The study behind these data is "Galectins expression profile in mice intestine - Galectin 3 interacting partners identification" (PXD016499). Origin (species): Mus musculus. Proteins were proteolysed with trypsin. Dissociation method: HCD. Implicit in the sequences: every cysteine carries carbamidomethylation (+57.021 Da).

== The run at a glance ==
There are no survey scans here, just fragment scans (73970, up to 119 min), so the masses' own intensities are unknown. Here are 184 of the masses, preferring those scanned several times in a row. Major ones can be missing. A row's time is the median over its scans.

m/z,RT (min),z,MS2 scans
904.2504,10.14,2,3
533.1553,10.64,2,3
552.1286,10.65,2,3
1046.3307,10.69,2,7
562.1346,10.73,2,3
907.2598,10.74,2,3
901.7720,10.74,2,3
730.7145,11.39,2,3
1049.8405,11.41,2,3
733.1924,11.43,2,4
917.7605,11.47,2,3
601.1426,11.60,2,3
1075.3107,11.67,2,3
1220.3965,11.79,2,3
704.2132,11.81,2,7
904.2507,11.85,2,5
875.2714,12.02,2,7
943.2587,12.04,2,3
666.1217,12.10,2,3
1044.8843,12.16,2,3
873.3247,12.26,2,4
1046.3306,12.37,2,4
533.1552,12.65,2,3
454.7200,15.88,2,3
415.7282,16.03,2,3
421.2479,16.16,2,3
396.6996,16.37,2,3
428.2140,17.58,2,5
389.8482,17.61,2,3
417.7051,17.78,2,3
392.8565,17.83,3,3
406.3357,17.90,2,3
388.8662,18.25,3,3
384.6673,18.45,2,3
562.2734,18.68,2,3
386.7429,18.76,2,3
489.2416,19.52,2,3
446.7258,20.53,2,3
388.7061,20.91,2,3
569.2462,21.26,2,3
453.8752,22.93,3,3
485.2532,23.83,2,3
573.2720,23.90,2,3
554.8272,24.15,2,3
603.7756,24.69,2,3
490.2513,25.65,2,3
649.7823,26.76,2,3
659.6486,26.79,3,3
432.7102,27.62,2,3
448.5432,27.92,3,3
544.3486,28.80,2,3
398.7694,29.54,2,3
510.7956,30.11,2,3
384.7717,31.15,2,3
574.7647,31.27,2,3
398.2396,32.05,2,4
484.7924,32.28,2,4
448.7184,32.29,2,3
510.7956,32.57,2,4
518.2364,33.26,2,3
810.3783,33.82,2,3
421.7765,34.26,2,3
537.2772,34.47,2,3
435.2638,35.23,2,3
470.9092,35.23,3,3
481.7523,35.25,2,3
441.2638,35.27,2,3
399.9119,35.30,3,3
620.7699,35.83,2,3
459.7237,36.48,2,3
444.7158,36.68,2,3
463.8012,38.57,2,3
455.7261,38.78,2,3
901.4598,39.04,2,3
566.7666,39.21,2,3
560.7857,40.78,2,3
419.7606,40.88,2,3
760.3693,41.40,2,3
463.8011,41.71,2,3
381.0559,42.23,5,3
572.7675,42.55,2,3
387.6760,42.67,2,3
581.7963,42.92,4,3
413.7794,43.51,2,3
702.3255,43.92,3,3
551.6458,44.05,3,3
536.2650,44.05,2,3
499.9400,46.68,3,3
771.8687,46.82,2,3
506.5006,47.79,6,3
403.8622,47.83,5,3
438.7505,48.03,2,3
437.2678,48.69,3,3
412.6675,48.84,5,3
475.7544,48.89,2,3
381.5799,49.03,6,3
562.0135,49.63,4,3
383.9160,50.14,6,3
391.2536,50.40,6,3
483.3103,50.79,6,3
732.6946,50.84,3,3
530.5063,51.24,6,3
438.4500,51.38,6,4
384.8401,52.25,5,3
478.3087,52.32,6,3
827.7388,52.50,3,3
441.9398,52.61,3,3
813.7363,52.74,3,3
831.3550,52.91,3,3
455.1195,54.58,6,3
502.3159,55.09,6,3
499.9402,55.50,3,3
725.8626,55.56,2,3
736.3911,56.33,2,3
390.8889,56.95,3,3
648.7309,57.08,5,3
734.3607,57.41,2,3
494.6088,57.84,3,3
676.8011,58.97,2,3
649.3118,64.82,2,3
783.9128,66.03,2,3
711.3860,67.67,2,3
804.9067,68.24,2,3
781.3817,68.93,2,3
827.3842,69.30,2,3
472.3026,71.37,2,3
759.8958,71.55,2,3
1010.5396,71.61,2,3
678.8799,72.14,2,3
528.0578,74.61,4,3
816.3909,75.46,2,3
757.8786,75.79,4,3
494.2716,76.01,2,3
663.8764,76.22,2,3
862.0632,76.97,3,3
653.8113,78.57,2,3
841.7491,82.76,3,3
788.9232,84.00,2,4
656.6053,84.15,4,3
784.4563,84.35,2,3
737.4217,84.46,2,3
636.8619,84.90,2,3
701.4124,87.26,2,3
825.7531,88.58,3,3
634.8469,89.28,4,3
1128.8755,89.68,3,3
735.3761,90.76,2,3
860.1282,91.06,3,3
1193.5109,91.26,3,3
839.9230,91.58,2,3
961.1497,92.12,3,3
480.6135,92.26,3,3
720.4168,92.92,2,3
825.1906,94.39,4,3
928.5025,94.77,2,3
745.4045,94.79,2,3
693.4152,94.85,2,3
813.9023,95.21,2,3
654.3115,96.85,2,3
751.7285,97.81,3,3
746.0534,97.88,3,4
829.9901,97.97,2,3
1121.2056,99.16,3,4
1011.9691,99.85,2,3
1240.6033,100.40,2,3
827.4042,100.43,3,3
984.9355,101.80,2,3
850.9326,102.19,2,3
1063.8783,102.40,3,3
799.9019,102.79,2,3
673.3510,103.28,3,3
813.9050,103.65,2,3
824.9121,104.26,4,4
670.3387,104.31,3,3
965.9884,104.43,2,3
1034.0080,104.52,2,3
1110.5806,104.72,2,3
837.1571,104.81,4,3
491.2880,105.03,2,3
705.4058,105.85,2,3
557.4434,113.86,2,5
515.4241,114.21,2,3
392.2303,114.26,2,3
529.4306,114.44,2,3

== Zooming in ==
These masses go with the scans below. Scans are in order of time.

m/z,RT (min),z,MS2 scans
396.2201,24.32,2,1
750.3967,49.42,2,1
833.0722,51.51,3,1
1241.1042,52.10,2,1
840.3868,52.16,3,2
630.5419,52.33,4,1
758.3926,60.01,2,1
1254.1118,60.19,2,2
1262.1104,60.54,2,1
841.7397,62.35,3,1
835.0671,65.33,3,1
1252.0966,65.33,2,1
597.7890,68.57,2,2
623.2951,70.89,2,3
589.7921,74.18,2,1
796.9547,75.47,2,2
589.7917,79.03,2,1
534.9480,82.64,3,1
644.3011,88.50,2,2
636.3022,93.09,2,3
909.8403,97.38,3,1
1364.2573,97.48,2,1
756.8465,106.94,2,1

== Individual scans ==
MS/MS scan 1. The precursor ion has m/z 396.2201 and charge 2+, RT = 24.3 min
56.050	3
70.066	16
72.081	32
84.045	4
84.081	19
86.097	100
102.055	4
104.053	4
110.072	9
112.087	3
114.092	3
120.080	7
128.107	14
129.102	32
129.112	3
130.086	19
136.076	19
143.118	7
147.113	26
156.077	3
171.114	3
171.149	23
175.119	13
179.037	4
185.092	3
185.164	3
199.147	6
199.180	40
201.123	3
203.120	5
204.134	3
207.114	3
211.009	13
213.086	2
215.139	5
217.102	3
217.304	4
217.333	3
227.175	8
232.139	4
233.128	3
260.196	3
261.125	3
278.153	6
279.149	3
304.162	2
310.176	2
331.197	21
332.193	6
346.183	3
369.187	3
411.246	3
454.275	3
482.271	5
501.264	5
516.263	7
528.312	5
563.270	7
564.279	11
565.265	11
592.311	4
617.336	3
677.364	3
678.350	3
Fragment matches: y1 +K (147.113) | y3 +PS (331.197) | y5 +SM(+15.99) (565.265) | y6 +L (678.350) | b2 +LL (227.175) | y1-18 (129.102) | y1-17 (130.086) | y5-64 (501.264) | a2 (199.180) | int(PS) (185.092) | int(LS) (201.123) | immonium P (70.066) | immonium K-17 (84.081) | immonium L/I (86.097) | immonium M (104.053)
Rank 1: LLSM(+15.99)PSK (prob. 90%)

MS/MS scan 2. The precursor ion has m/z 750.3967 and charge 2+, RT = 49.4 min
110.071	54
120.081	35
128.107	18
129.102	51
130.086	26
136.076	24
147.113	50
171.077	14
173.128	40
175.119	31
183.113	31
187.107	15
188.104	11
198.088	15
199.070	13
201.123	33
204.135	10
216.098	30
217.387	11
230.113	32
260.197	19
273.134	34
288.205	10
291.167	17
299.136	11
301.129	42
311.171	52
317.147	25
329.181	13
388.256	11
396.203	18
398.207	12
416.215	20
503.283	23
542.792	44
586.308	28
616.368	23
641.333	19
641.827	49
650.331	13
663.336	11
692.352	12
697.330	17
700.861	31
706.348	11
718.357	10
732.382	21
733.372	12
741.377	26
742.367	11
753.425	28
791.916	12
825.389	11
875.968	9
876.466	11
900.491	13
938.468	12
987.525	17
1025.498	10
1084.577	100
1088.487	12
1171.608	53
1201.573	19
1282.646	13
Fragment matches: y1 +K (147.113) | y2 +L (260.197) | y3 +Q (388.256) | y4 +D (503.283) | y5 +L (616.368) | y6 +H (753.425) | y7 +F (900.491) | y8 +S (987.525) | y9 +P (1084.577) | y9^2+ (542.792) | y10 +S (1171.608) | y10^2+ (586.308) | y11^2+ +Q (650.331) | y12^2+ +T (700.861) | b2 +VT (201.123) | b3 +Q (329.181) | b4 +S (416.215) | y1-18 (129.102) | y1-17 (130.086) | y11-17 (1282.646) | y11-18^2+ (641.333) | y11-17^2+ (641.827) | y12-17^2+ (692.352) | b2-18 (183.113) | b3-18 (311.171) | b4-18 (398.207) | a2 (173.128) | int(QS-28) (188.104) | int(QS-18) (198.088) | int(QS) (216.098) | int(TQ) (230.113) | int(TQS-18) (299.136) | int(TQS) (317.147) | int(PSFHLD) (697.330) | immonium H (110.071) | immonium F (120.081)
Rank 1: VTQSPSFHLDQLK (prob. 99%)

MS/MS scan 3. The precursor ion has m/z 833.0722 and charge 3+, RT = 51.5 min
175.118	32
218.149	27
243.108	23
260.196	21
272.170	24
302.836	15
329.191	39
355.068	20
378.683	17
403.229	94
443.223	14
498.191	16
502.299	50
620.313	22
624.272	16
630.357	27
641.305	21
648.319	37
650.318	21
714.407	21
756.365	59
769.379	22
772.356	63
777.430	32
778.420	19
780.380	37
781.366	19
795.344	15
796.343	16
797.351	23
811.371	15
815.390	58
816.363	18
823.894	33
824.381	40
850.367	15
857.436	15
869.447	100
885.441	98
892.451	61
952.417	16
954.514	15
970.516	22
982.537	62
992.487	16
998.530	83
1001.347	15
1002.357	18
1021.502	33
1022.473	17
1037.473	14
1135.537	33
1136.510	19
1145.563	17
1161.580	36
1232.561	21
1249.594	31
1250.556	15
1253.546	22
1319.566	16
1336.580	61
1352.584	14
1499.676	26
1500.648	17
Fragment matches: y2 +AK (218.149) | y4 +GQ (403.229) | y5 +V (502.299) | y6 +Q (630.357) | y7 +F (777.430) | y8 +D (892.451) | y9 +E (1021.502) | y10 +N (1135.537) | y11 +N (1249.594) | y13 +YS (1499.676) | b7 (772.356) | b8 +I (885.441) | b8^2+ (443.223) | b9 +I (998.530) | b10 +Y (1161.580) | y11-17 (1232.561)
Rank 1: TSRP(+15.99)ENAIIYSNNEDFQVGQAK (prob. 60%)

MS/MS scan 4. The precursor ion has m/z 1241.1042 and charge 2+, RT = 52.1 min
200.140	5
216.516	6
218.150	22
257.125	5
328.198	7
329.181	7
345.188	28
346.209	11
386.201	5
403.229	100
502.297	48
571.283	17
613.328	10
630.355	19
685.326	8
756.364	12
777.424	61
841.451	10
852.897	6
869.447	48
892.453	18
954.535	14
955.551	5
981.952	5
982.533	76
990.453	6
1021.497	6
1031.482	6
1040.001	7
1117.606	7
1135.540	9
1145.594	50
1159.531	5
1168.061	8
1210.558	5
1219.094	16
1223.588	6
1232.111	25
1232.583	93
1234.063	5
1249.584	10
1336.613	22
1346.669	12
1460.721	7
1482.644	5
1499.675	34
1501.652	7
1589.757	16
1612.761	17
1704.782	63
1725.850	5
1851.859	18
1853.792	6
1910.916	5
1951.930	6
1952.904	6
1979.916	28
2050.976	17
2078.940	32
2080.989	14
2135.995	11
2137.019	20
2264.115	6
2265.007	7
Fragment matches: y2 +AK (218.150) | y3 +Q (346.209) | y4 +G (403.229) | y5 +V (502.297) | y6 +Q (630.355) | y7 +F (777.424) | y8 +D (892.453) | y9 +E (1021.497) | y10 +N (1135.540) | y11 +N (1249.584) | y12 +S (1336.613) | y13 +Y (1499.675) | y14 +I (1612.761) | y15 +I (1725.850) | y17 +NA (1910.916) | y19 +PE (2137.019) | b3 +TSR (345.188) | b5 +PE (571.283) | b6 +N (685.326) | b7 +A (756.364) | b8 +I (869.447) | b9 +I (982.533) | b10 +Y (1145.594) | b12 +SN (1346.669) | b13 +N (1460.721) | b14 +E (1589.757) | b15 +D (1704.782) | b15^2+ (852.897) | b16 +F (1851.859) | b17 +Q (1979.916) | b17^2+ (990.453) | b18^2+ +V (1040.001) | b19 +G (2135.995) | b21^2+ +QA (1168.061) | y2-18 (200.140) | y3-18 (328.198) | y3-17 (329.181) | y4-17 (386.201) | y6-17 (613.328) | y13-17 (1482.644) | b17-17^2+ (981.952) | b18-17^2+ (1031.482) | b21-17^2+ (1159.531) | a8 (841.451) | a9 (954.535) | a10 (1117.606) | prec-17^2+ (1232.583) | int(GQA) (257.125)
Rank 1: TSRPENAIIYSNNEDFQVGQAK (prob. 99%)

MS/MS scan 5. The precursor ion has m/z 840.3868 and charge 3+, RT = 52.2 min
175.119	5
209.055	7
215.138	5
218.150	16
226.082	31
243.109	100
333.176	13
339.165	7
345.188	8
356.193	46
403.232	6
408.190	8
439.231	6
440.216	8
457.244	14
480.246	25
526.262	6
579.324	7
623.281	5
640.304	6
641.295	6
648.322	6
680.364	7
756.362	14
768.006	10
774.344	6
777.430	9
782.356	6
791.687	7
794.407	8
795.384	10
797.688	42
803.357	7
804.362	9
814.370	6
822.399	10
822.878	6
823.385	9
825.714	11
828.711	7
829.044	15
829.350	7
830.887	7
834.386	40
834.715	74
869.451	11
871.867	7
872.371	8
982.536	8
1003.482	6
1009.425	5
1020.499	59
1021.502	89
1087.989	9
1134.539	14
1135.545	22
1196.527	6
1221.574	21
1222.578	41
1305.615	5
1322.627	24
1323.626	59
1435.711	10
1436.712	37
Fragment matches: none made
Rank 1: not identified

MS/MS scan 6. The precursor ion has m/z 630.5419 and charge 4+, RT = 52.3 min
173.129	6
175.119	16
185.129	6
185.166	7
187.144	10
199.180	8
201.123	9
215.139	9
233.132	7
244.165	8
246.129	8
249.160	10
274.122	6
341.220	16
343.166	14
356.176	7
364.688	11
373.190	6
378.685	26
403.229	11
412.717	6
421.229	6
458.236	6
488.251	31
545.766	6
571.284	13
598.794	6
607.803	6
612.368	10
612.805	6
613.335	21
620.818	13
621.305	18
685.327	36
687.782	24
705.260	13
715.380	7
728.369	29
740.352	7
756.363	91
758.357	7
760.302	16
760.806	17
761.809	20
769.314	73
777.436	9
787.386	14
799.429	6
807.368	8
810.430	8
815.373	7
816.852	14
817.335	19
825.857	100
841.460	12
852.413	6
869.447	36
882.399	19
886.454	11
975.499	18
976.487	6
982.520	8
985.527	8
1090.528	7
Fragment matches: y4 (403.229) | y12^2+ (687.782) | y13^2+ +Y (769.314) | y14^2+ +I (825.857) | y15^2+ +I (882.399) | b5 (571.284) | b6 +N (685.327) | b6^2+ (343.166) | b7 +A (756.363) | b7^2+ (378.685) | b8 +I (869.447) | y2-17 (201.123) | y6-17 (613.335) | y13-17^2+ (760.806) | y14-18^2+ (816.852) | b8-17 (852.413) | a7 (728.369) | int(AI) (185.129)
Rank 1: TSRPENAIIYSNNEDFQVGQAK, carrying a calcium ion in place of two protons (+37.947 Da) at an undetermined site (prob. 40%)

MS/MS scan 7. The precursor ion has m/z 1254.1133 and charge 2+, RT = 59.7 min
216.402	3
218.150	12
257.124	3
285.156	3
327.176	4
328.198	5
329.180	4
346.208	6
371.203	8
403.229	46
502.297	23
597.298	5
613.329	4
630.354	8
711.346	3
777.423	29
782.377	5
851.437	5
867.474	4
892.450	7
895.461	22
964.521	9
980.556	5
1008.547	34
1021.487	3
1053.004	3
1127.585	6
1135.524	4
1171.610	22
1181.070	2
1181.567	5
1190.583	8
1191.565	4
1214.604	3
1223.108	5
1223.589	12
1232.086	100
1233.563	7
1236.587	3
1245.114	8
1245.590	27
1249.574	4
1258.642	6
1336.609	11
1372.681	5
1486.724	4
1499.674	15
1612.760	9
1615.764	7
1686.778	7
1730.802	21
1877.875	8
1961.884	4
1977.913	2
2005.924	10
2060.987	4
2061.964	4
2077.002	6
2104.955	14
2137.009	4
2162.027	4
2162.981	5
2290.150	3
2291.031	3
Against scan 4, the neutral mass is about 26.02 Da heavier. Shared peaks include that scan's y7, y8, y9, y11, y12, y13, y14 and y19. Moved by the same mass: that scan's b3 to 371.203, b5 to 597.298, b6 to 711.346, b7 to 782.377, b8 to 895.461.
Fragment matches: y2 +AK (218.150) | y3 +Q (346.208) | y4 +G (403.229) | y5 +V (502.297) | y6 +Q (630.354) | y7 +F (777.423) | y8 +D (892.450) | y9 +E (1021.487) | y11 +NN (1249.574) | y12 +S (1336.609) | y13 +Y (1499.674) | y14 +I (1612.760) | y19 (2137.009) | y21^2+ +SR (1190.583) | b3 +(+26.02)-TSR (371.203) | b5 +PE (597.298) | b6 +N (711.346) | b7 +A (782.377) | b8 +I (895.461) | b9 +I (1008.547) | b10 +Y (1171.610) | b11 +S (1258.642) | b12 +N (1372.681) | b13 +N (1486.724) | b14 +E (1615.764) | b15 +D (1730.802) | b16 +F (1877.875) | b17 +Q (2005.924) | b18^2+ +V (1053.004) | b19 +G (2162.027) | y3-18 (328.198) | y3-17 (329.180) | y6-17 (613.329) | y21-18^2+ (1181.567) | a9 (980.556) | prec-18^2+ (1245.114) | prec-17^2+ (1245.590) | int(GQA) (257.124) | int(QVG) (285.156)
Rank 1: (+26.02)-TSRPENAIIYSNNEDFQVGQAK (prob. 60%)

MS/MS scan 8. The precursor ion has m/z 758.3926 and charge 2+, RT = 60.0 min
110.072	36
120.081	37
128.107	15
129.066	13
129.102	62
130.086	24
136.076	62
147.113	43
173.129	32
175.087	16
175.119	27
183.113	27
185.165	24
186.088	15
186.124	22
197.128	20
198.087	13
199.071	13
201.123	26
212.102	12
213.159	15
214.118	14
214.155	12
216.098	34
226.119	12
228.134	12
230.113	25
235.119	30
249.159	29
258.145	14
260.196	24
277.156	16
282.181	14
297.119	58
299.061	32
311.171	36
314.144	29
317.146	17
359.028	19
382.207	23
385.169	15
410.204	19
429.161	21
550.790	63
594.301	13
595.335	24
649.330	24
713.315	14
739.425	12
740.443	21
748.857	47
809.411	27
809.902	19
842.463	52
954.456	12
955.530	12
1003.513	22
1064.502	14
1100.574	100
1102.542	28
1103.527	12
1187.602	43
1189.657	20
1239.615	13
Against scan 2, this peptide measures about 15.99 Da heavier. Recurring here: scan 2's b2, y1 and y2. Moved by the same mass, divided by the ion's charge: that scan's y8 to 1003.513, y9 to 1100.574, y9^2+ to 550.790, y10 to 1187.602, y10^2+ to 594.301.
Fragment matches: y1 +K (147.113) | y2 +L (260.196) | y8 (1003.513) | y9 +P (1100.574) | y9^2+ (550.790) | y10 +S (1187.602) | y10^2+ (594.301) | b2 +VT (201.123) | y1-18 (129.102) | y1-17 (130.086) | y11-18^2+ (649.330) | b2-18 (183.113) | b3-18 (311.171) | a2 (173.129) | int(TQS) (317.146) | immonium H (110.072) | immonium F (120.081)
Rank 1: VTQSPSFH(+15.99)LDQLK (prob. 65%)

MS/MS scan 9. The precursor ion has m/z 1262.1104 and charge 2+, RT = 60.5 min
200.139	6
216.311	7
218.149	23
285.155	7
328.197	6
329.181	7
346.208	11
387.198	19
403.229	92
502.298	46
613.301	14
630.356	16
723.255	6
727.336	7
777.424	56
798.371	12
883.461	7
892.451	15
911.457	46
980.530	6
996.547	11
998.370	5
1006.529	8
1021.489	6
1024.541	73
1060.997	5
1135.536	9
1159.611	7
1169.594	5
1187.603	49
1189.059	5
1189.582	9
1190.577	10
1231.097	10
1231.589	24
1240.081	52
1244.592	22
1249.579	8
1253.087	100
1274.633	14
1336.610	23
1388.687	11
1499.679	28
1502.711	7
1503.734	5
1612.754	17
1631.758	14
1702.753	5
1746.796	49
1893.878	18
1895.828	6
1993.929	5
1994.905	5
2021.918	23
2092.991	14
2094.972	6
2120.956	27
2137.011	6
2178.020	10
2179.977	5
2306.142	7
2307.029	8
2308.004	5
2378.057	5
Against scan 4, the neutral mass is about 42.01 Da heavier. Shared peaks include scan 4's y8, y9, y10, y11, y12, y13, y14 and y19. Shifted by that mass: scan 4's b3 to 387.198, b6 to 727.336, b7 to 798.371, b8 to 911.457, b9 to 1024.541.
Fragment matches: y2 +AK (218.149) | y3 +Q (346.208) | y4 +G (403.229) | y5 +V (502.298) | y6 +Q (630.356) | y7 +F (777.424) | y8 +D (892.451) | y9 +E (1021.489) | y10 +N (1135.536) | y11 +N (1249.579) | y12 +S (1336.610) | y13 +Y (1499.679) | y14 +I (1612.754) | y19 (2137.011) | y21^2+ +SR (1190.577) | b3 +(+42.01)-TSR (387.198) | b6 +PEN (727.336) | b7 +A (798.371) | b8 +I (911.457) | b9 +I (1024.541) | b10 +Y (1187.603) | b11 +S (1274.633) | b12 +N (1388.687) | b13 +N (1502.711) | b14 +E (1631.758) | b15 +D (1746.796) | b17 +FQ (2021.918) | b18^2+ +V (1060.997) | b19 +G (2178.020) | b21^2+ +QA (1189.059) | y2-18 (200.139) | y3-18 (328.197) | y3-17 (329.181) | b9-18 (1006.529) | b10-18 (1169.594) | a8 (883.461) | a9 (996.547) | a10 (1159.611) | a17 (1993.929) | int(QVG) (285.155)
Rank 1: (+42.01)-TSRPENAIIYSNNEDFQVGQAK (prob. 80%)

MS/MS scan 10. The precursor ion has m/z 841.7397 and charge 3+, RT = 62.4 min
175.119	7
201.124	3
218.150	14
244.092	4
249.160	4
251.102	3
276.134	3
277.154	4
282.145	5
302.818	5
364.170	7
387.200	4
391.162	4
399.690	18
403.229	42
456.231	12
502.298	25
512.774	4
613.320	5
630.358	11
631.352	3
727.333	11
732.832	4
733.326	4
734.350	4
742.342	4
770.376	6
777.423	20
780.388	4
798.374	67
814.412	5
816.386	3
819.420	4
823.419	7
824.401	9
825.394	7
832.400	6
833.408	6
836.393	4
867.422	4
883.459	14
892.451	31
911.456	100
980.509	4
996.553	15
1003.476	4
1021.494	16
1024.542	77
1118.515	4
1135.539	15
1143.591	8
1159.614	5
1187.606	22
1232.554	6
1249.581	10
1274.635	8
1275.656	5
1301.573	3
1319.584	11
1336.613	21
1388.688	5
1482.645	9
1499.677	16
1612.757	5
Relative to scan 4, the neutral mass is about 42.00 Da heavier. The peaks in common include scan 4's y7, y8, y9, y10, y11, y12, y13 and y14. Moved by the same mass: scan 4's b3 to 387.200, b6 to 727.333, b7 to 798.374, b8 to 911.456, b9 to 1024.542.
Fragment matches: y2 +AK (218.150) | y4 +GQ (403.229) | y5 +V (502.298) | y6 +Q (630.358) | y7 +F (777.423) | y8 +D (892.451) | y9 +E (1021.494) | y10 +N (1135.539) | y11 +N (1249.581) | y12 +S (1336.613) | y13 +Y (1499.677) | y14 +I (1612.757) | b3 +(+42.01)-TSR (387.200) | b6 +PEN (727.333) | b6^2+ (364.170) | b7 +A (798.374) | b7^2+ (399.690) | b8 +I (911.456) | b8^2+ (456.231) | b9 +I (1024.542) | b9^2+ (512.774) | b10 +Y (1187.606) | b11 +S (1274.635) | b12 +N (1388.688) | b14^2+ +NE (816.386) | y2-17 (201.124) | y9-18 (1003.476) | y10-17 (1118.515) | y11-17 (1232.554) | y12-17 (1319.584) | y13-17 (1482.645) | a7 (770.376) | a8 (883.459) | a9 (996.553) | a10 (1159.614) | int(EN) (244.092) | int(IY-28) (249.160) | int(YS) (251.102) | int(FQ) (276.134) | int(IY) (277.154) | int(DFQ) (391.162)
Rank 1: (+42.01)-TSRPENAIIYSNNEDFQVGQAK (prob. 80%)

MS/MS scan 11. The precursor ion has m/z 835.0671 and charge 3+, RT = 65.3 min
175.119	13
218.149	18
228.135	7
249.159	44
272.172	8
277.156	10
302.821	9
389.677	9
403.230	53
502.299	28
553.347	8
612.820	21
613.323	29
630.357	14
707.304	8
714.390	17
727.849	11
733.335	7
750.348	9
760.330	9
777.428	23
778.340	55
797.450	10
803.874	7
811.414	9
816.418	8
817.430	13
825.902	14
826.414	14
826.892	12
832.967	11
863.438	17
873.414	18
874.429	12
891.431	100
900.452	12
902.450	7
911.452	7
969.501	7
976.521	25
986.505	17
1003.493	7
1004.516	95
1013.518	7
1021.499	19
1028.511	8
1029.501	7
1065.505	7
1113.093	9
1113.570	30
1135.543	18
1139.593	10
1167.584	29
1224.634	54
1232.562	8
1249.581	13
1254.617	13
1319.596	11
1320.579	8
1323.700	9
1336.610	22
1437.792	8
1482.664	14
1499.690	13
Against scan 4, this peptide measures about 21.99 Da heavier. Shared peaks include that scan's y5, y6, y7, y9, y10, y11, y12 and y13. Shifted by that mass: scan 4's b6 to 707.304, b7 to 778.340, b8 to 891.431, b9 to 1004.516, b10 to 1167.584.
Fragment matches: y2 +AK (218.149) | y4 +GQ (403.230) | y5 +V (502.299) | y6 +Q (630.357) | y7 +F (777.428) | y9 +ED (1021.499) | y10 +N (1135.543) | y11 +N (1249.581) | y12 +S (1336.610) | y13 +Y (1499.690) | y13^2+ (750.348) | y15^2+ +II (863.438) | b6 (707.304) | b7 +A (778.340) | b7^2+ (389.677) | b8 +I (891.431) | b9 +I (1004.516) | b10 +Y (1167.584) | b11 +S (1254.617) | y6-17 (613.323) | y9-18 (1003.493) | y11-17 (1232.562) | y12-17 (1319.596) | y13-17 (1482.664) | b7-18 (760.330) | b8-18 (873.414) | b9-18 (986.505) | b13-17^2+ (733.335) | a9 (976.521) | int(QV) (228.135) | int(IY-28) (249.159) | int(IY) (277.156)
Rank 1: TSRPENAIIYSNNEDFQVGQAK, carrying a sodium ion in place of a proton (+21.982 Da) at an undetermined site (prob. 90%)

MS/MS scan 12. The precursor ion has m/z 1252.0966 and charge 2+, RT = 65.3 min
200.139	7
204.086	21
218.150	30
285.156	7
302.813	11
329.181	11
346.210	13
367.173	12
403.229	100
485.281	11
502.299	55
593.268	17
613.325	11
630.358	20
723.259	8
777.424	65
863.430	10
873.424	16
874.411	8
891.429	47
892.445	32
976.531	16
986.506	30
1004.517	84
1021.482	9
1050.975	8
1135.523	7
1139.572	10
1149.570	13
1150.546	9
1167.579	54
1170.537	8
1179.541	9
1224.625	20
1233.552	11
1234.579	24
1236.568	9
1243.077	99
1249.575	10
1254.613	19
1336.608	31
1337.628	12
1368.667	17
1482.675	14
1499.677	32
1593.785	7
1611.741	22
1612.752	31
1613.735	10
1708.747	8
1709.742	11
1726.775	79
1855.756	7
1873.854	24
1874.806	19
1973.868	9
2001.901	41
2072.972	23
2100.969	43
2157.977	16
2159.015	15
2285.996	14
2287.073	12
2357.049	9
Same neutral mass as scan 11, at another charge and at about the same time. Shared peaks include that scan's y6, y7, y9, y10, y11, y12, y13 and y15^2+.
Fragment matches: y2 +AK (218.150) | y3 +Q (346.210) | y4 +G (403.229) | y5 +V (502.299) | y6 +Q (630.358) | y7 +F (777.424) | y8 +D (892.445) | y9 +E (1021.482) | y10 +N (1135.523) | y11 +N (1249.575) | y12 +S (1336.608) | y13 +Y (1499.677) | y14 +I (1612.752) | y15^2+ +I (863.430) | y19 (2159.015) | b5 (593.268) | b8 +NAI (891.429) | b9 +I (1004.517) | b10 +Y (1167.579) | b11 +S (1254.613) | b12 +N (1368.667) | b13 +N (1482.675) | b14 +E (1611.741) | b15 +D (1726.775) | b16 +F (1873.854) | b17 +Q (2001.901) | b18 +V (2100.969) | b18^2+ (1050.975) | b19 +G (2157.977) | b20 +Q (2285.996) | b21 +A (2357.049) | y2-18 (200.139) | y3-17 (329.181) | y5-17 (485.281) | y6-17 (613.325) | b8-18 (873.424) | b8-17 (874.411) | b9-18 (986.506) | b10-18 (1149.570) | b10-17 (1150.546) | b15-18 (1708.747) | b15-17 (1709.742) | b21-17^2+ (1170.537) | a18 (2072.972) | prec-18^2+ (1243.077) | int(QVG) (285.156)
Rank 1: TSRPENAIIYSNNEDFQVGQAK plus a sodium ion in place of a proton (+21.982 Da), site not determined (prob. 90%)

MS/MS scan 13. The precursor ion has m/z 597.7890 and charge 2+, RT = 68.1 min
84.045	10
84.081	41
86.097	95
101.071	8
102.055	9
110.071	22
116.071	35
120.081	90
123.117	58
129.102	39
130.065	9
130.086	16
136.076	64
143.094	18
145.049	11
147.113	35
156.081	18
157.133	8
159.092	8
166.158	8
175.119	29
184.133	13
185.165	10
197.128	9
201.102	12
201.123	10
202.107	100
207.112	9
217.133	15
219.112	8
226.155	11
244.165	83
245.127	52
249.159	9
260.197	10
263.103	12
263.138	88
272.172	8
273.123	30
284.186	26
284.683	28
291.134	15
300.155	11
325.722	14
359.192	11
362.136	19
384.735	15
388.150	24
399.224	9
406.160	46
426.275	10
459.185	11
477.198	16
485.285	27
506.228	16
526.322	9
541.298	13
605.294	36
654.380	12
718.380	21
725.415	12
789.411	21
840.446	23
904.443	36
Fragment matches: y1 +K (147.113) | y2 +P (244.165) | y3 +D (359.192) | y4 +M(+15.99) (506.228) | y5 +V (605.294) | y6 +I (718.380) | y7 +A (789.411) | y8 +D (904.443) | b2 +(+42.01)-TF (291.134) | b3 +D (406.160) | b4 +A (477.198) | y1-18 (129.102) | y1-17 (130.086) | y2-18 (226.155) | y5-64 (541.298) | y6-64 (654.380) | y7-64 (725.415) | y8-64 (840.446) | b2-18 (273.123) | b3-18 (388.150) | b4-18 (459.185) | a1 (116.071) | a2 (263.138) | int(FD) (263.103) | int(DAI) (300.155) | int(VM(+15.99)D) (362.136) | int(DAIV) (399.224) | immonium K-17 (84.081) | immonium L/I (86.097) | immonium F (120.081)
Rank 1: (+42.01)-TFDAIVM(+15.99)DPK (prob. 80%)

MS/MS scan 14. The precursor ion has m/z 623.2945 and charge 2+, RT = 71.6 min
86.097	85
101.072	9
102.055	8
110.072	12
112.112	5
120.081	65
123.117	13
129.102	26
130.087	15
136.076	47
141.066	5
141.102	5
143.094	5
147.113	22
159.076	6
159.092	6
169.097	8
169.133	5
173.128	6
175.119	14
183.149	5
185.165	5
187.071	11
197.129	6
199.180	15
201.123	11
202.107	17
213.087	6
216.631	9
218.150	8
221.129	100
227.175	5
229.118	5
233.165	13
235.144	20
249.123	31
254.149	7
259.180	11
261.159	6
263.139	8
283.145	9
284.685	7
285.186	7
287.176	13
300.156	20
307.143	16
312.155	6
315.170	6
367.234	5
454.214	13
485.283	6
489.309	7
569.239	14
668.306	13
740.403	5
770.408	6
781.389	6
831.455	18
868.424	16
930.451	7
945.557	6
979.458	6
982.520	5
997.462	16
Fragment matches: y1 +K (147.113) | y2 +C (307.143) | y3 +F (454.214) | y4 +D (569.239) | y5 +V (668.306) | y6 +L (781.389) | y7 +S (868.424) | y8 +E (997.462) | b2 +TF (249.123) | y1-18 (129.102) | y1-17 (130.087) | y8-18 (979.458) | a2 (221.129) | int(SL-28) (173.128) | int(SL) (201.123) | immonium L/I (86.097) | immonium E (102.055) | immonium F (120.081)
Rank 1: TFESLVDFCK (prob. 99%)

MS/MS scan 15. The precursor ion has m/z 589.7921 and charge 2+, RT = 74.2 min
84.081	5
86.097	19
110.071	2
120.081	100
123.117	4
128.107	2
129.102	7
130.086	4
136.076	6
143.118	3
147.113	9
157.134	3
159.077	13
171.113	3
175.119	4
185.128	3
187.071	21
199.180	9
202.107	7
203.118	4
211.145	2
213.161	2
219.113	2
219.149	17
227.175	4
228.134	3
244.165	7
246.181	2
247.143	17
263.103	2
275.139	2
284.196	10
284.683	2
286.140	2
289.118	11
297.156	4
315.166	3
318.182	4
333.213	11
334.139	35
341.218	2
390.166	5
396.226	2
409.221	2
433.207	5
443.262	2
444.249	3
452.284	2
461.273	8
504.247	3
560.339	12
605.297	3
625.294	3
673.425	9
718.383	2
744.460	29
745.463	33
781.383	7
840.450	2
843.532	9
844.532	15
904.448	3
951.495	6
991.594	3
Fragment matches: y1 +K (147.113) | y2 +P (244.165) | y5 +VM(+15.99)D (605.297) | y6 +I (718.383) | y8 +DA (904.448) | b2 +(+26.02)-TF (275.139) | b3 +D (390.166) | y1-18 (129.102) | y1-17 (130.086) | y8-64 (840.450) | a2 (247.143) | int(AIV) (284.196) | int(FDA) (334.139) | immonium K-17 (84.081) | immonium L/I (86.097) | immonium F (120.081)
Rank 1: (+26.02)-TFDAIVM(+15.99)DPK (prob. 65%)

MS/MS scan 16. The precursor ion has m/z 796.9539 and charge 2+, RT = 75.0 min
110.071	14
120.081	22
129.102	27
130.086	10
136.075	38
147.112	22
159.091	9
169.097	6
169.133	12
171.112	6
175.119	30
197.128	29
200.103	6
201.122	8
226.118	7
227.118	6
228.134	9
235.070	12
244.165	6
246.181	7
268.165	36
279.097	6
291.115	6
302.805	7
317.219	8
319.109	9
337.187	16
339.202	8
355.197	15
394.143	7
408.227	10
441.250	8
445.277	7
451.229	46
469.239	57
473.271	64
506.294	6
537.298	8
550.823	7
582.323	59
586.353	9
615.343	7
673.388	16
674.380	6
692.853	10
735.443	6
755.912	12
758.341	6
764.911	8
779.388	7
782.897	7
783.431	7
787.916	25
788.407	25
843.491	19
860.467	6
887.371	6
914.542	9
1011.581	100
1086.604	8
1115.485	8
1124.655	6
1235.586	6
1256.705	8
Fragment matches: y1 +K (147.112) | y5 (473.271) | y6 +L (586.353) | y7 +S (673.388) | y9 +GI (843.491) | y11 +PA (1011.581) | y11^2+ (506.294) | y12 +L (1124.655) | b2 +(+26.02)-LG (197.128) | b3 +A (268.165) | b4 +S (355.197) | b5 +N (469.239) | b6 +L (582.323) | y1-18 (129.102) | y1-17 (130.086) | y2-17 (201.122) | b4-18 (337.187) | b5-18 (451.229) | a2 (169.133) | int(PA) (169.097) | int(GI) (171.112) | int(PAG) (226.118) | int(NL) (228.134) | int(LPAG) (339.202)
Rank 1: (+26.02)-LGASNLPAGISLPASAK (prob. 90%)

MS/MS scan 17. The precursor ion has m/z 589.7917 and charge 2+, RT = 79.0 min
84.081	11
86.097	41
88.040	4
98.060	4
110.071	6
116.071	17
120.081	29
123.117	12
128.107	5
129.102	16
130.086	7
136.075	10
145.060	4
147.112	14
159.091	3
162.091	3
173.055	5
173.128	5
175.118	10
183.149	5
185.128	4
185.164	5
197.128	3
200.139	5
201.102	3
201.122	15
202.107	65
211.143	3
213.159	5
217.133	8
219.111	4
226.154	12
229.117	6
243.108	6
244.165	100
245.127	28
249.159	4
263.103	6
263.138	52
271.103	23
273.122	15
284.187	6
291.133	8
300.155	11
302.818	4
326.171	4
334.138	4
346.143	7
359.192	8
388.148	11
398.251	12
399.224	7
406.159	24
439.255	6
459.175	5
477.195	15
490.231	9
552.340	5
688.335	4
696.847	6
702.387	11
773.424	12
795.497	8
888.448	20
Fragment matches: y1 +K (147.112) | y2 +P (244.165) | y3 +D (359.192) | y4 +M (490.231) | y6 +IV (702.387) | y7 +A (773.424) | y8 +D (888.448) | b2 +(+42.01)-TF (291.133) | b3 +D (406.159) | b4 +A (477.195) | y1-18 (129.102) | y1-17 (130.086) | y2-18 (226.154) | b2-18 (273.122) | b3-18 (388.148) | a1 (116.071) | a2 (263.138) | int(AI) (185.128) | int(IV-28) (185.164) | int(IV) (213.159) | int(FD) (263.103) | int(DAI) (300.155) | int(FDA) (334.138) | int(VMD) (346.143) | int(DAIV) (399.224) | immonium K-17 (84.081) | immonium L/I (86.097) | immonium D (88.040) | immonium F (120.081)
Rank 1: (+42.01)-TFDAIVMDPK (prob. 90%)

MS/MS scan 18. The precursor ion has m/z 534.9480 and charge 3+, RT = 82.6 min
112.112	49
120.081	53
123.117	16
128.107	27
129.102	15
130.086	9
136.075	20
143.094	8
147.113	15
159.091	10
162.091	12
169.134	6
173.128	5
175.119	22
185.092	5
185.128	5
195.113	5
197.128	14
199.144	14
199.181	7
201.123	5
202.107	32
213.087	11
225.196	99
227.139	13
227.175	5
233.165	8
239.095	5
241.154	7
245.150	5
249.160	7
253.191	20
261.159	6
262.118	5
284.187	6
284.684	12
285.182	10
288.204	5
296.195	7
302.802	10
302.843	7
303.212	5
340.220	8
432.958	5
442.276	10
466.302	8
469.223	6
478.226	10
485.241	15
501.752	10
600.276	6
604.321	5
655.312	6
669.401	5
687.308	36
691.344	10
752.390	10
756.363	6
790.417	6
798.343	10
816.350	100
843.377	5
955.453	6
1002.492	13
Fragment matches: y1 +K (147.113) | y2 +R (303.212) | y4 +WD (604.321) | y5 +S (691.344) | y6 +V (790.417) | y8 +PD (1002.492) | y8^2+ (501.752) | b2 +(+42.01)-LA (227.139) | b3 +L (340.220) | y1-18 (129.102) | y1-17 (130.086) | a1 (128.107) | a2 (199.144) | immonium F (120.081) | immonium W (159.091)
Rank 1: (+42.01)-LALFNPDVSWDRK (prob. 70%)

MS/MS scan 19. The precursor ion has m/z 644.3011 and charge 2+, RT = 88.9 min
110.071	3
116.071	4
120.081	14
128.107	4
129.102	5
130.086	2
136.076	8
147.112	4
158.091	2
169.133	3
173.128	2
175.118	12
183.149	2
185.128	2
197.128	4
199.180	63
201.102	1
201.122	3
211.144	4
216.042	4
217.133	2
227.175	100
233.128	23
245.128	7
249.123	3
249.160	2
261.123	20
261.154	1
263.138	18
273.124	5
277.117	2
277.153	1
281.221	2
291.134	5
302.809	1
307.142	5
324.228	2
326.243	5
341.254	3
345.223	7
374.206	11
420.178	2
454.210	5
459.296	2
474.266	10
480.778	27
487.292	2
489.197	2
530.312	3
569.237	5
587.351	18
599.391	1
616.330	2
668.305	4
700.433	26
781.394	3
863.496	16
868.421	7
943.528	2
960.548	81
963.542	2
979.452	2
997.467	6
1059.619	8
Against scan 14, this peptide measures about 42.01 Da heavier. The peaks in common include scan 14's y1, y2, y3, y4, y5, y6, y7 and y8. Moved by the same mass: scan 14's b2 to 291.134.
Fragment matches: y1 +K (147.112) | y2 +C (307.142) | y3 +F (454.210) | y4 +D (569.237) | y5 +V (668.305) | y6 +L (781.394) | y7 +S (868.421) | y8 +E (997.467) | b2 +(+42.01)-TF (291.134) | b3 +E (420.178) | y1-18 (129.102) | y1-17 (130.086) | y8-18 (979.452) | b2-18 (273.124) | b4-18 (489.197) | a1 (116.071) | a2 (263.138) | immonium F (120.081)
Rank 1: (+42.01)-TFESLVDFCK (prob. 75%)

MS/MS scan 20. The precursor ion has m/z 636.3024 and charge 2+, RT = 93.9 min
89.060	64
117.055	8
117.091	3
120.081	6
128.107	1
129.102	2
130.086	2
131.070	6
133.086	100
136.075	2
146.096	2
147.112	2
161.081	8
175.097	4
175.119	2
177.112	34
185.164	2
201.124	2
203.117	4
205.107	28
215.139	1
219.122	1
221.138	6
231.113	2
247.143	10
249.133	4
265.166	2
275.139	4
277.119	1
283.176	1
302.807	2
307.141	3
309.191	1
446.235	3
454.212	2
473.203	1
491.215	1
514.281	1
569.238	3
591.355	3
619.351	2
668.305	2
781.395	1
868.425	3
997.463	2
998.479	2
Fragment matches: y1 +K (147.112) | y2 +C (307.141) | y3 +F (454.212) | y4 +D (569.238) | y5 +V (668.305) | y6 +L (781.395) | y7 +S (868.425) | y8 +E (997.463) | b2 +(+26.02)-TF (275.139) | b4 +ES (491.215) | y1-18 (129.102) | y1-17 (130.086) | b4-18 (473.203) | a2 (247.143) | immonium F (120.081)
Rank 1: (+26.02)-TFESLVDFCK (prob. 40%)

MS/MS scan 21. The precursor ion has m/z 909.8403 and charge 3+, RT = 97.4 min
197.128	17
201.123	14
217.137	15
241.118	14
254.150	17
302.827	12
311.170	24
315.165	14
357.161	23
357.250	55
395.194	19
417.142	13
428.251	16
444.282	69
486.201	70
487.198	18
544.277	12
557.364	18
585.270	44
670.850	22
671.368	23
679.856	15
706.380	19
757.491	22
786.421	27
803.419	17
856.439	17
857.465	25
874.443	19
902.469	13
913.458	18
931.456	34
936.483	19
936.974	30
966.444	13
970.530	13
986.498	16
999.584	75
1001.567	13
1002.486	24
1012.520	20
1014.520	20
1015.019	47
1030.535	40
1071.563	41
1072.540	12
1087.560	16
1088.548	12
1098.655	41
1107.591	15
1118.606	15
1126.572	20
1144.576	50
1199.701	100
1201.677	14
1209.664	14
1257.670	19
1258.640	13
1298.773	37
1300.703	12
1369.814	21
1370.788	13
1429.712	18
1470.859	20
Fragment matches: y3 +PLK (357.250) | y4 +S (444.282) | y5 +L (557.364) | y7 +SL (757.491) | y9 +NQ (999.584) | y10 +V (1098.655) | y11 +T (1199.701) | y12 +V (1298.773) | y13 +A (1369.814) | y14 +T (1470.859) | b4 (315.165) | b5 +L (428.251) | b11 (874.443) | b12 +G (931.456) | b13 +V (1030.535) | b14 +G (1087.560) | b15 +G (1144.576) | b16 +I (1257.670) | b11-18 (856.439) | b12-18 (913.458) | b13-18 (1012.520) | b15-18 (1126.572) | int(VT) (201.123)
Rank 1: TGVGLGGFGGAGVGGITAVTVNQSLLSPLK (prob. 99%)

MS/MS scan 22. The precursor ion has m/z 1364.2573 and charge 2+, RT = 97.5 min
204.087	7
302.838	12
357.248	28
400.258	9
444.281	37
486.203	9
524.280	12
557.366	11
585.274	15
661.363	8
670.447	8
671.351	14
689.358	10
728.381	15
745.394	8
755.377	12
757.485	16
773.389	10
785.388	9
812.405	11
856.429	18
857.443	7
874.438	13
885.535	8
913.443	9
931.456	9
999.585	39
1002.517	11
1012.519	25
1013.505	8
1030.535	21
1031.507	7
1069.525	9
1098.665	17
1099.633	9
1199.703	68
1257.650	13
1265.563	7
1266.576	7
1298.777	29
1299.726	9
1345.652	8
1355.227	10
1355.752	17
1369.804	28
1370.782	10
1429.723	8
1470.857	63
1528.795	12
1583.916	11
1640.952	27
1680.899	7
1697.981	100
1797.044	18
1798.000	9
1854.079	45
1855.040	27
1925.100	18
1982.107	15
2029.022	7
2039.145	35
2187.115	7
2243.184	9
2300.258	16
The same neutral mass as scan 21, at another charge and at about the same time. Shared peaks include that scan's y5, y7, y9, y10, y11, y12, y13 and y14.
Fragment matches: y3 +PLK (357.248) | y4 +S (444.281) | y5 +L (557.366) | y6 +L (670.447) | y7 +S (757.485) | y8 +Q (885.535) | y9 +N (999.585) | y10 +V (1098.665) | y11 +T (1199.703) | y12 +V (1298.777) | y13 +A (1369.804) | y14 +T (1470.857) | y15 +I (1583.916) | y16 +G (1640.952) | y17 +G (1697.981) | y18 +V (1797.044) | y19 +G (1854.079) | y20 +A (1925.100) | y21 +G (1982.107) | y22 +G (2039.145) | y25 +GGF (2300.258) | b8 (689.358) | b11 +GGA (874.438) | b12 +G (931.456) | b13 +V (1030.535) | b16 +GGI (1257.650) | b18 +TA (1429.723) | b19 +V (1528.795) | b7-18 (524.280) | b8-18 (671.351) | b9-18 (728.381) | b10-18 (785.388) | b11-18 (856.429) | b12-18 (913.443) | b13-18 (1012.519) | b14-18 (1069.525) | a8 (661.363) | prec-18^2+ (1355.227) | prec-17^2+ (1355.752)
Rank 1: TGVGLGGFGGAGVGGITAVTVNQSLLSPLK (prob. 99%)

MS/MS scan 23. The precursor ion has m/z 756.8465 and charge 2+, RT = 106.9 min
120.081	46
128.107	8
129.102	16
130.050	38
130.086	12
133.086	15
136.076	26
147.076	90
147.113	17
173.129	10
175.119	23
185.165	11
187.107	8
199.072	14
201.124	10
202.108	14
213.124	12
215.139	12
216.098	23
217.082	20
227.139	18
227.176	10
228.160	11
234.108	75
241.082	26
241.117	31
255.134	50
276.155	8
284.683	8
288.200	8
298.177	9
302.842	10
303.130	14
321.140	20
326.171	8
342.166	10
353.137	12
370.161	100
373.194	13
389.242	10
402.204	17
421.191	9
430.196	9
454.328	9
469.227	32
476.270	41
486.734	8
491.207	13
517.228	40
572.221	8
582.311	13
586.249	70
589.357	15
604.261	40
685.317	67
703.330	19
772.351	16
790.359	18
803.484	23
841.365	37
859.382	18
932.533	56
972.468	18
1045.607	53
Fragment matches: y1 +Q (147.076) | y2 +S (234.108) | y3 +S (321.140) | b2 +(+26.02)-ID (255.134) | b3 +F (402.204) | b4 +D (517.228) | b5 +S (604.261) | b6 +V (703.330) | b7 +S (790.359) | y1-17 (130.050) | y2-18 (216.098) | y2-17 (217.082) | y3-18 (303.130) | b5-18 (586.249) | b6-18 (685.317) | b7-18 (772.351) | b8-18 (859.382) | b9-18 (972.468) | a2 (227.139) | int(SI-28) (173.129) | int(SV) (187.107) | int(SI) (201.124) | immonium F (120.081)
Rank 1: (+26.02)-IDFDSVSSIMASSQ (prob. 90%)

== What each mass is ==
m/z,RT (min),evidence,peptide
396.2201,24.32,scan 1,LLSM(+15.99)PSK
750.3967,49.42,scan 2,VTQSPSFHLDQLK
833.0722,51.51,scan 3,TSRP(+15.99)ENAIIYSNNEDFQVGQAK (uncertain)
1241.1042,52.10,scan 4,TSRPENAIIYSNNEDFQVGQAK
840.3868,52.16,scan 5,unknown
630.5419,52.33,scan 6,"TSRPENAIIYSNNEDFQVGQAK plus a calcium ion in place of two protons (+37.947 Da), site not determined (only a guess)"
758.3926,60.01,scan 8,VTQSPSFH(+15.99)LDQLK (uncertain)
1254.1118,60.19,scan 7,(+26.02)-TSRPENAIIYSNNEDFQVGQAK (uncertain)
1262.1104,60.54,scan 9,(+42.01)-TSRPENAIIYSNNEDFQVGQAK (uncertain)
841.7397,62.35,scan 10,(+42.01)-TSRPENAIIYSNNEDFQVGQAK (uncertain)
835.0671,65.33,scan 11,"TSRPENAIIYSNNEDFQVGQAK plus a sodium ion in place of a proton (+21.982 Da), site not determined"
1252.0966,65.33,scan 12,TSRPENAIIYSNNEDFQVGQAK with a sodium ion in place of a proton (+21.982 Da) (unlocalised)
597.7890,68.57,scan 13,(+42.01)-TFDAIVM(+15.99)DPK (uncertain)
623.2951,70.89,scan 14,TFESLVDFCK
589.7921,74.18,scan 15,(+26.02)-TFDAIVM(+15.99)DPK (uncertain)
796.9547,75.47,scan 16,(+26.02)-LGASNLPAGISLPASAK
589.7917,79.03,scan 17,(+42.01)-TFDAIVMDPK
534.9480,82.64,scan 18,(+42.01)-LALFNPDVSWDRK (uncertain)
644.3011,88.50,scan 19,(+42.01)-TFESLVDFCK (uncertain)
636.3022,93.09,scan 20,(+26.02)-TFESLVDFCK (only a guess)
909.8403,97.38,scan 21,TGVGLGGFGGAGVGGITAVTVNQSLLSPLK
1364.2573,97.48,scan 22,TGVGLGGFGGAGVGGITAVTVNQSLLSPLK
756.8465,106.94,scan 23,(+26.02)-IDFDSVSSIMASSQ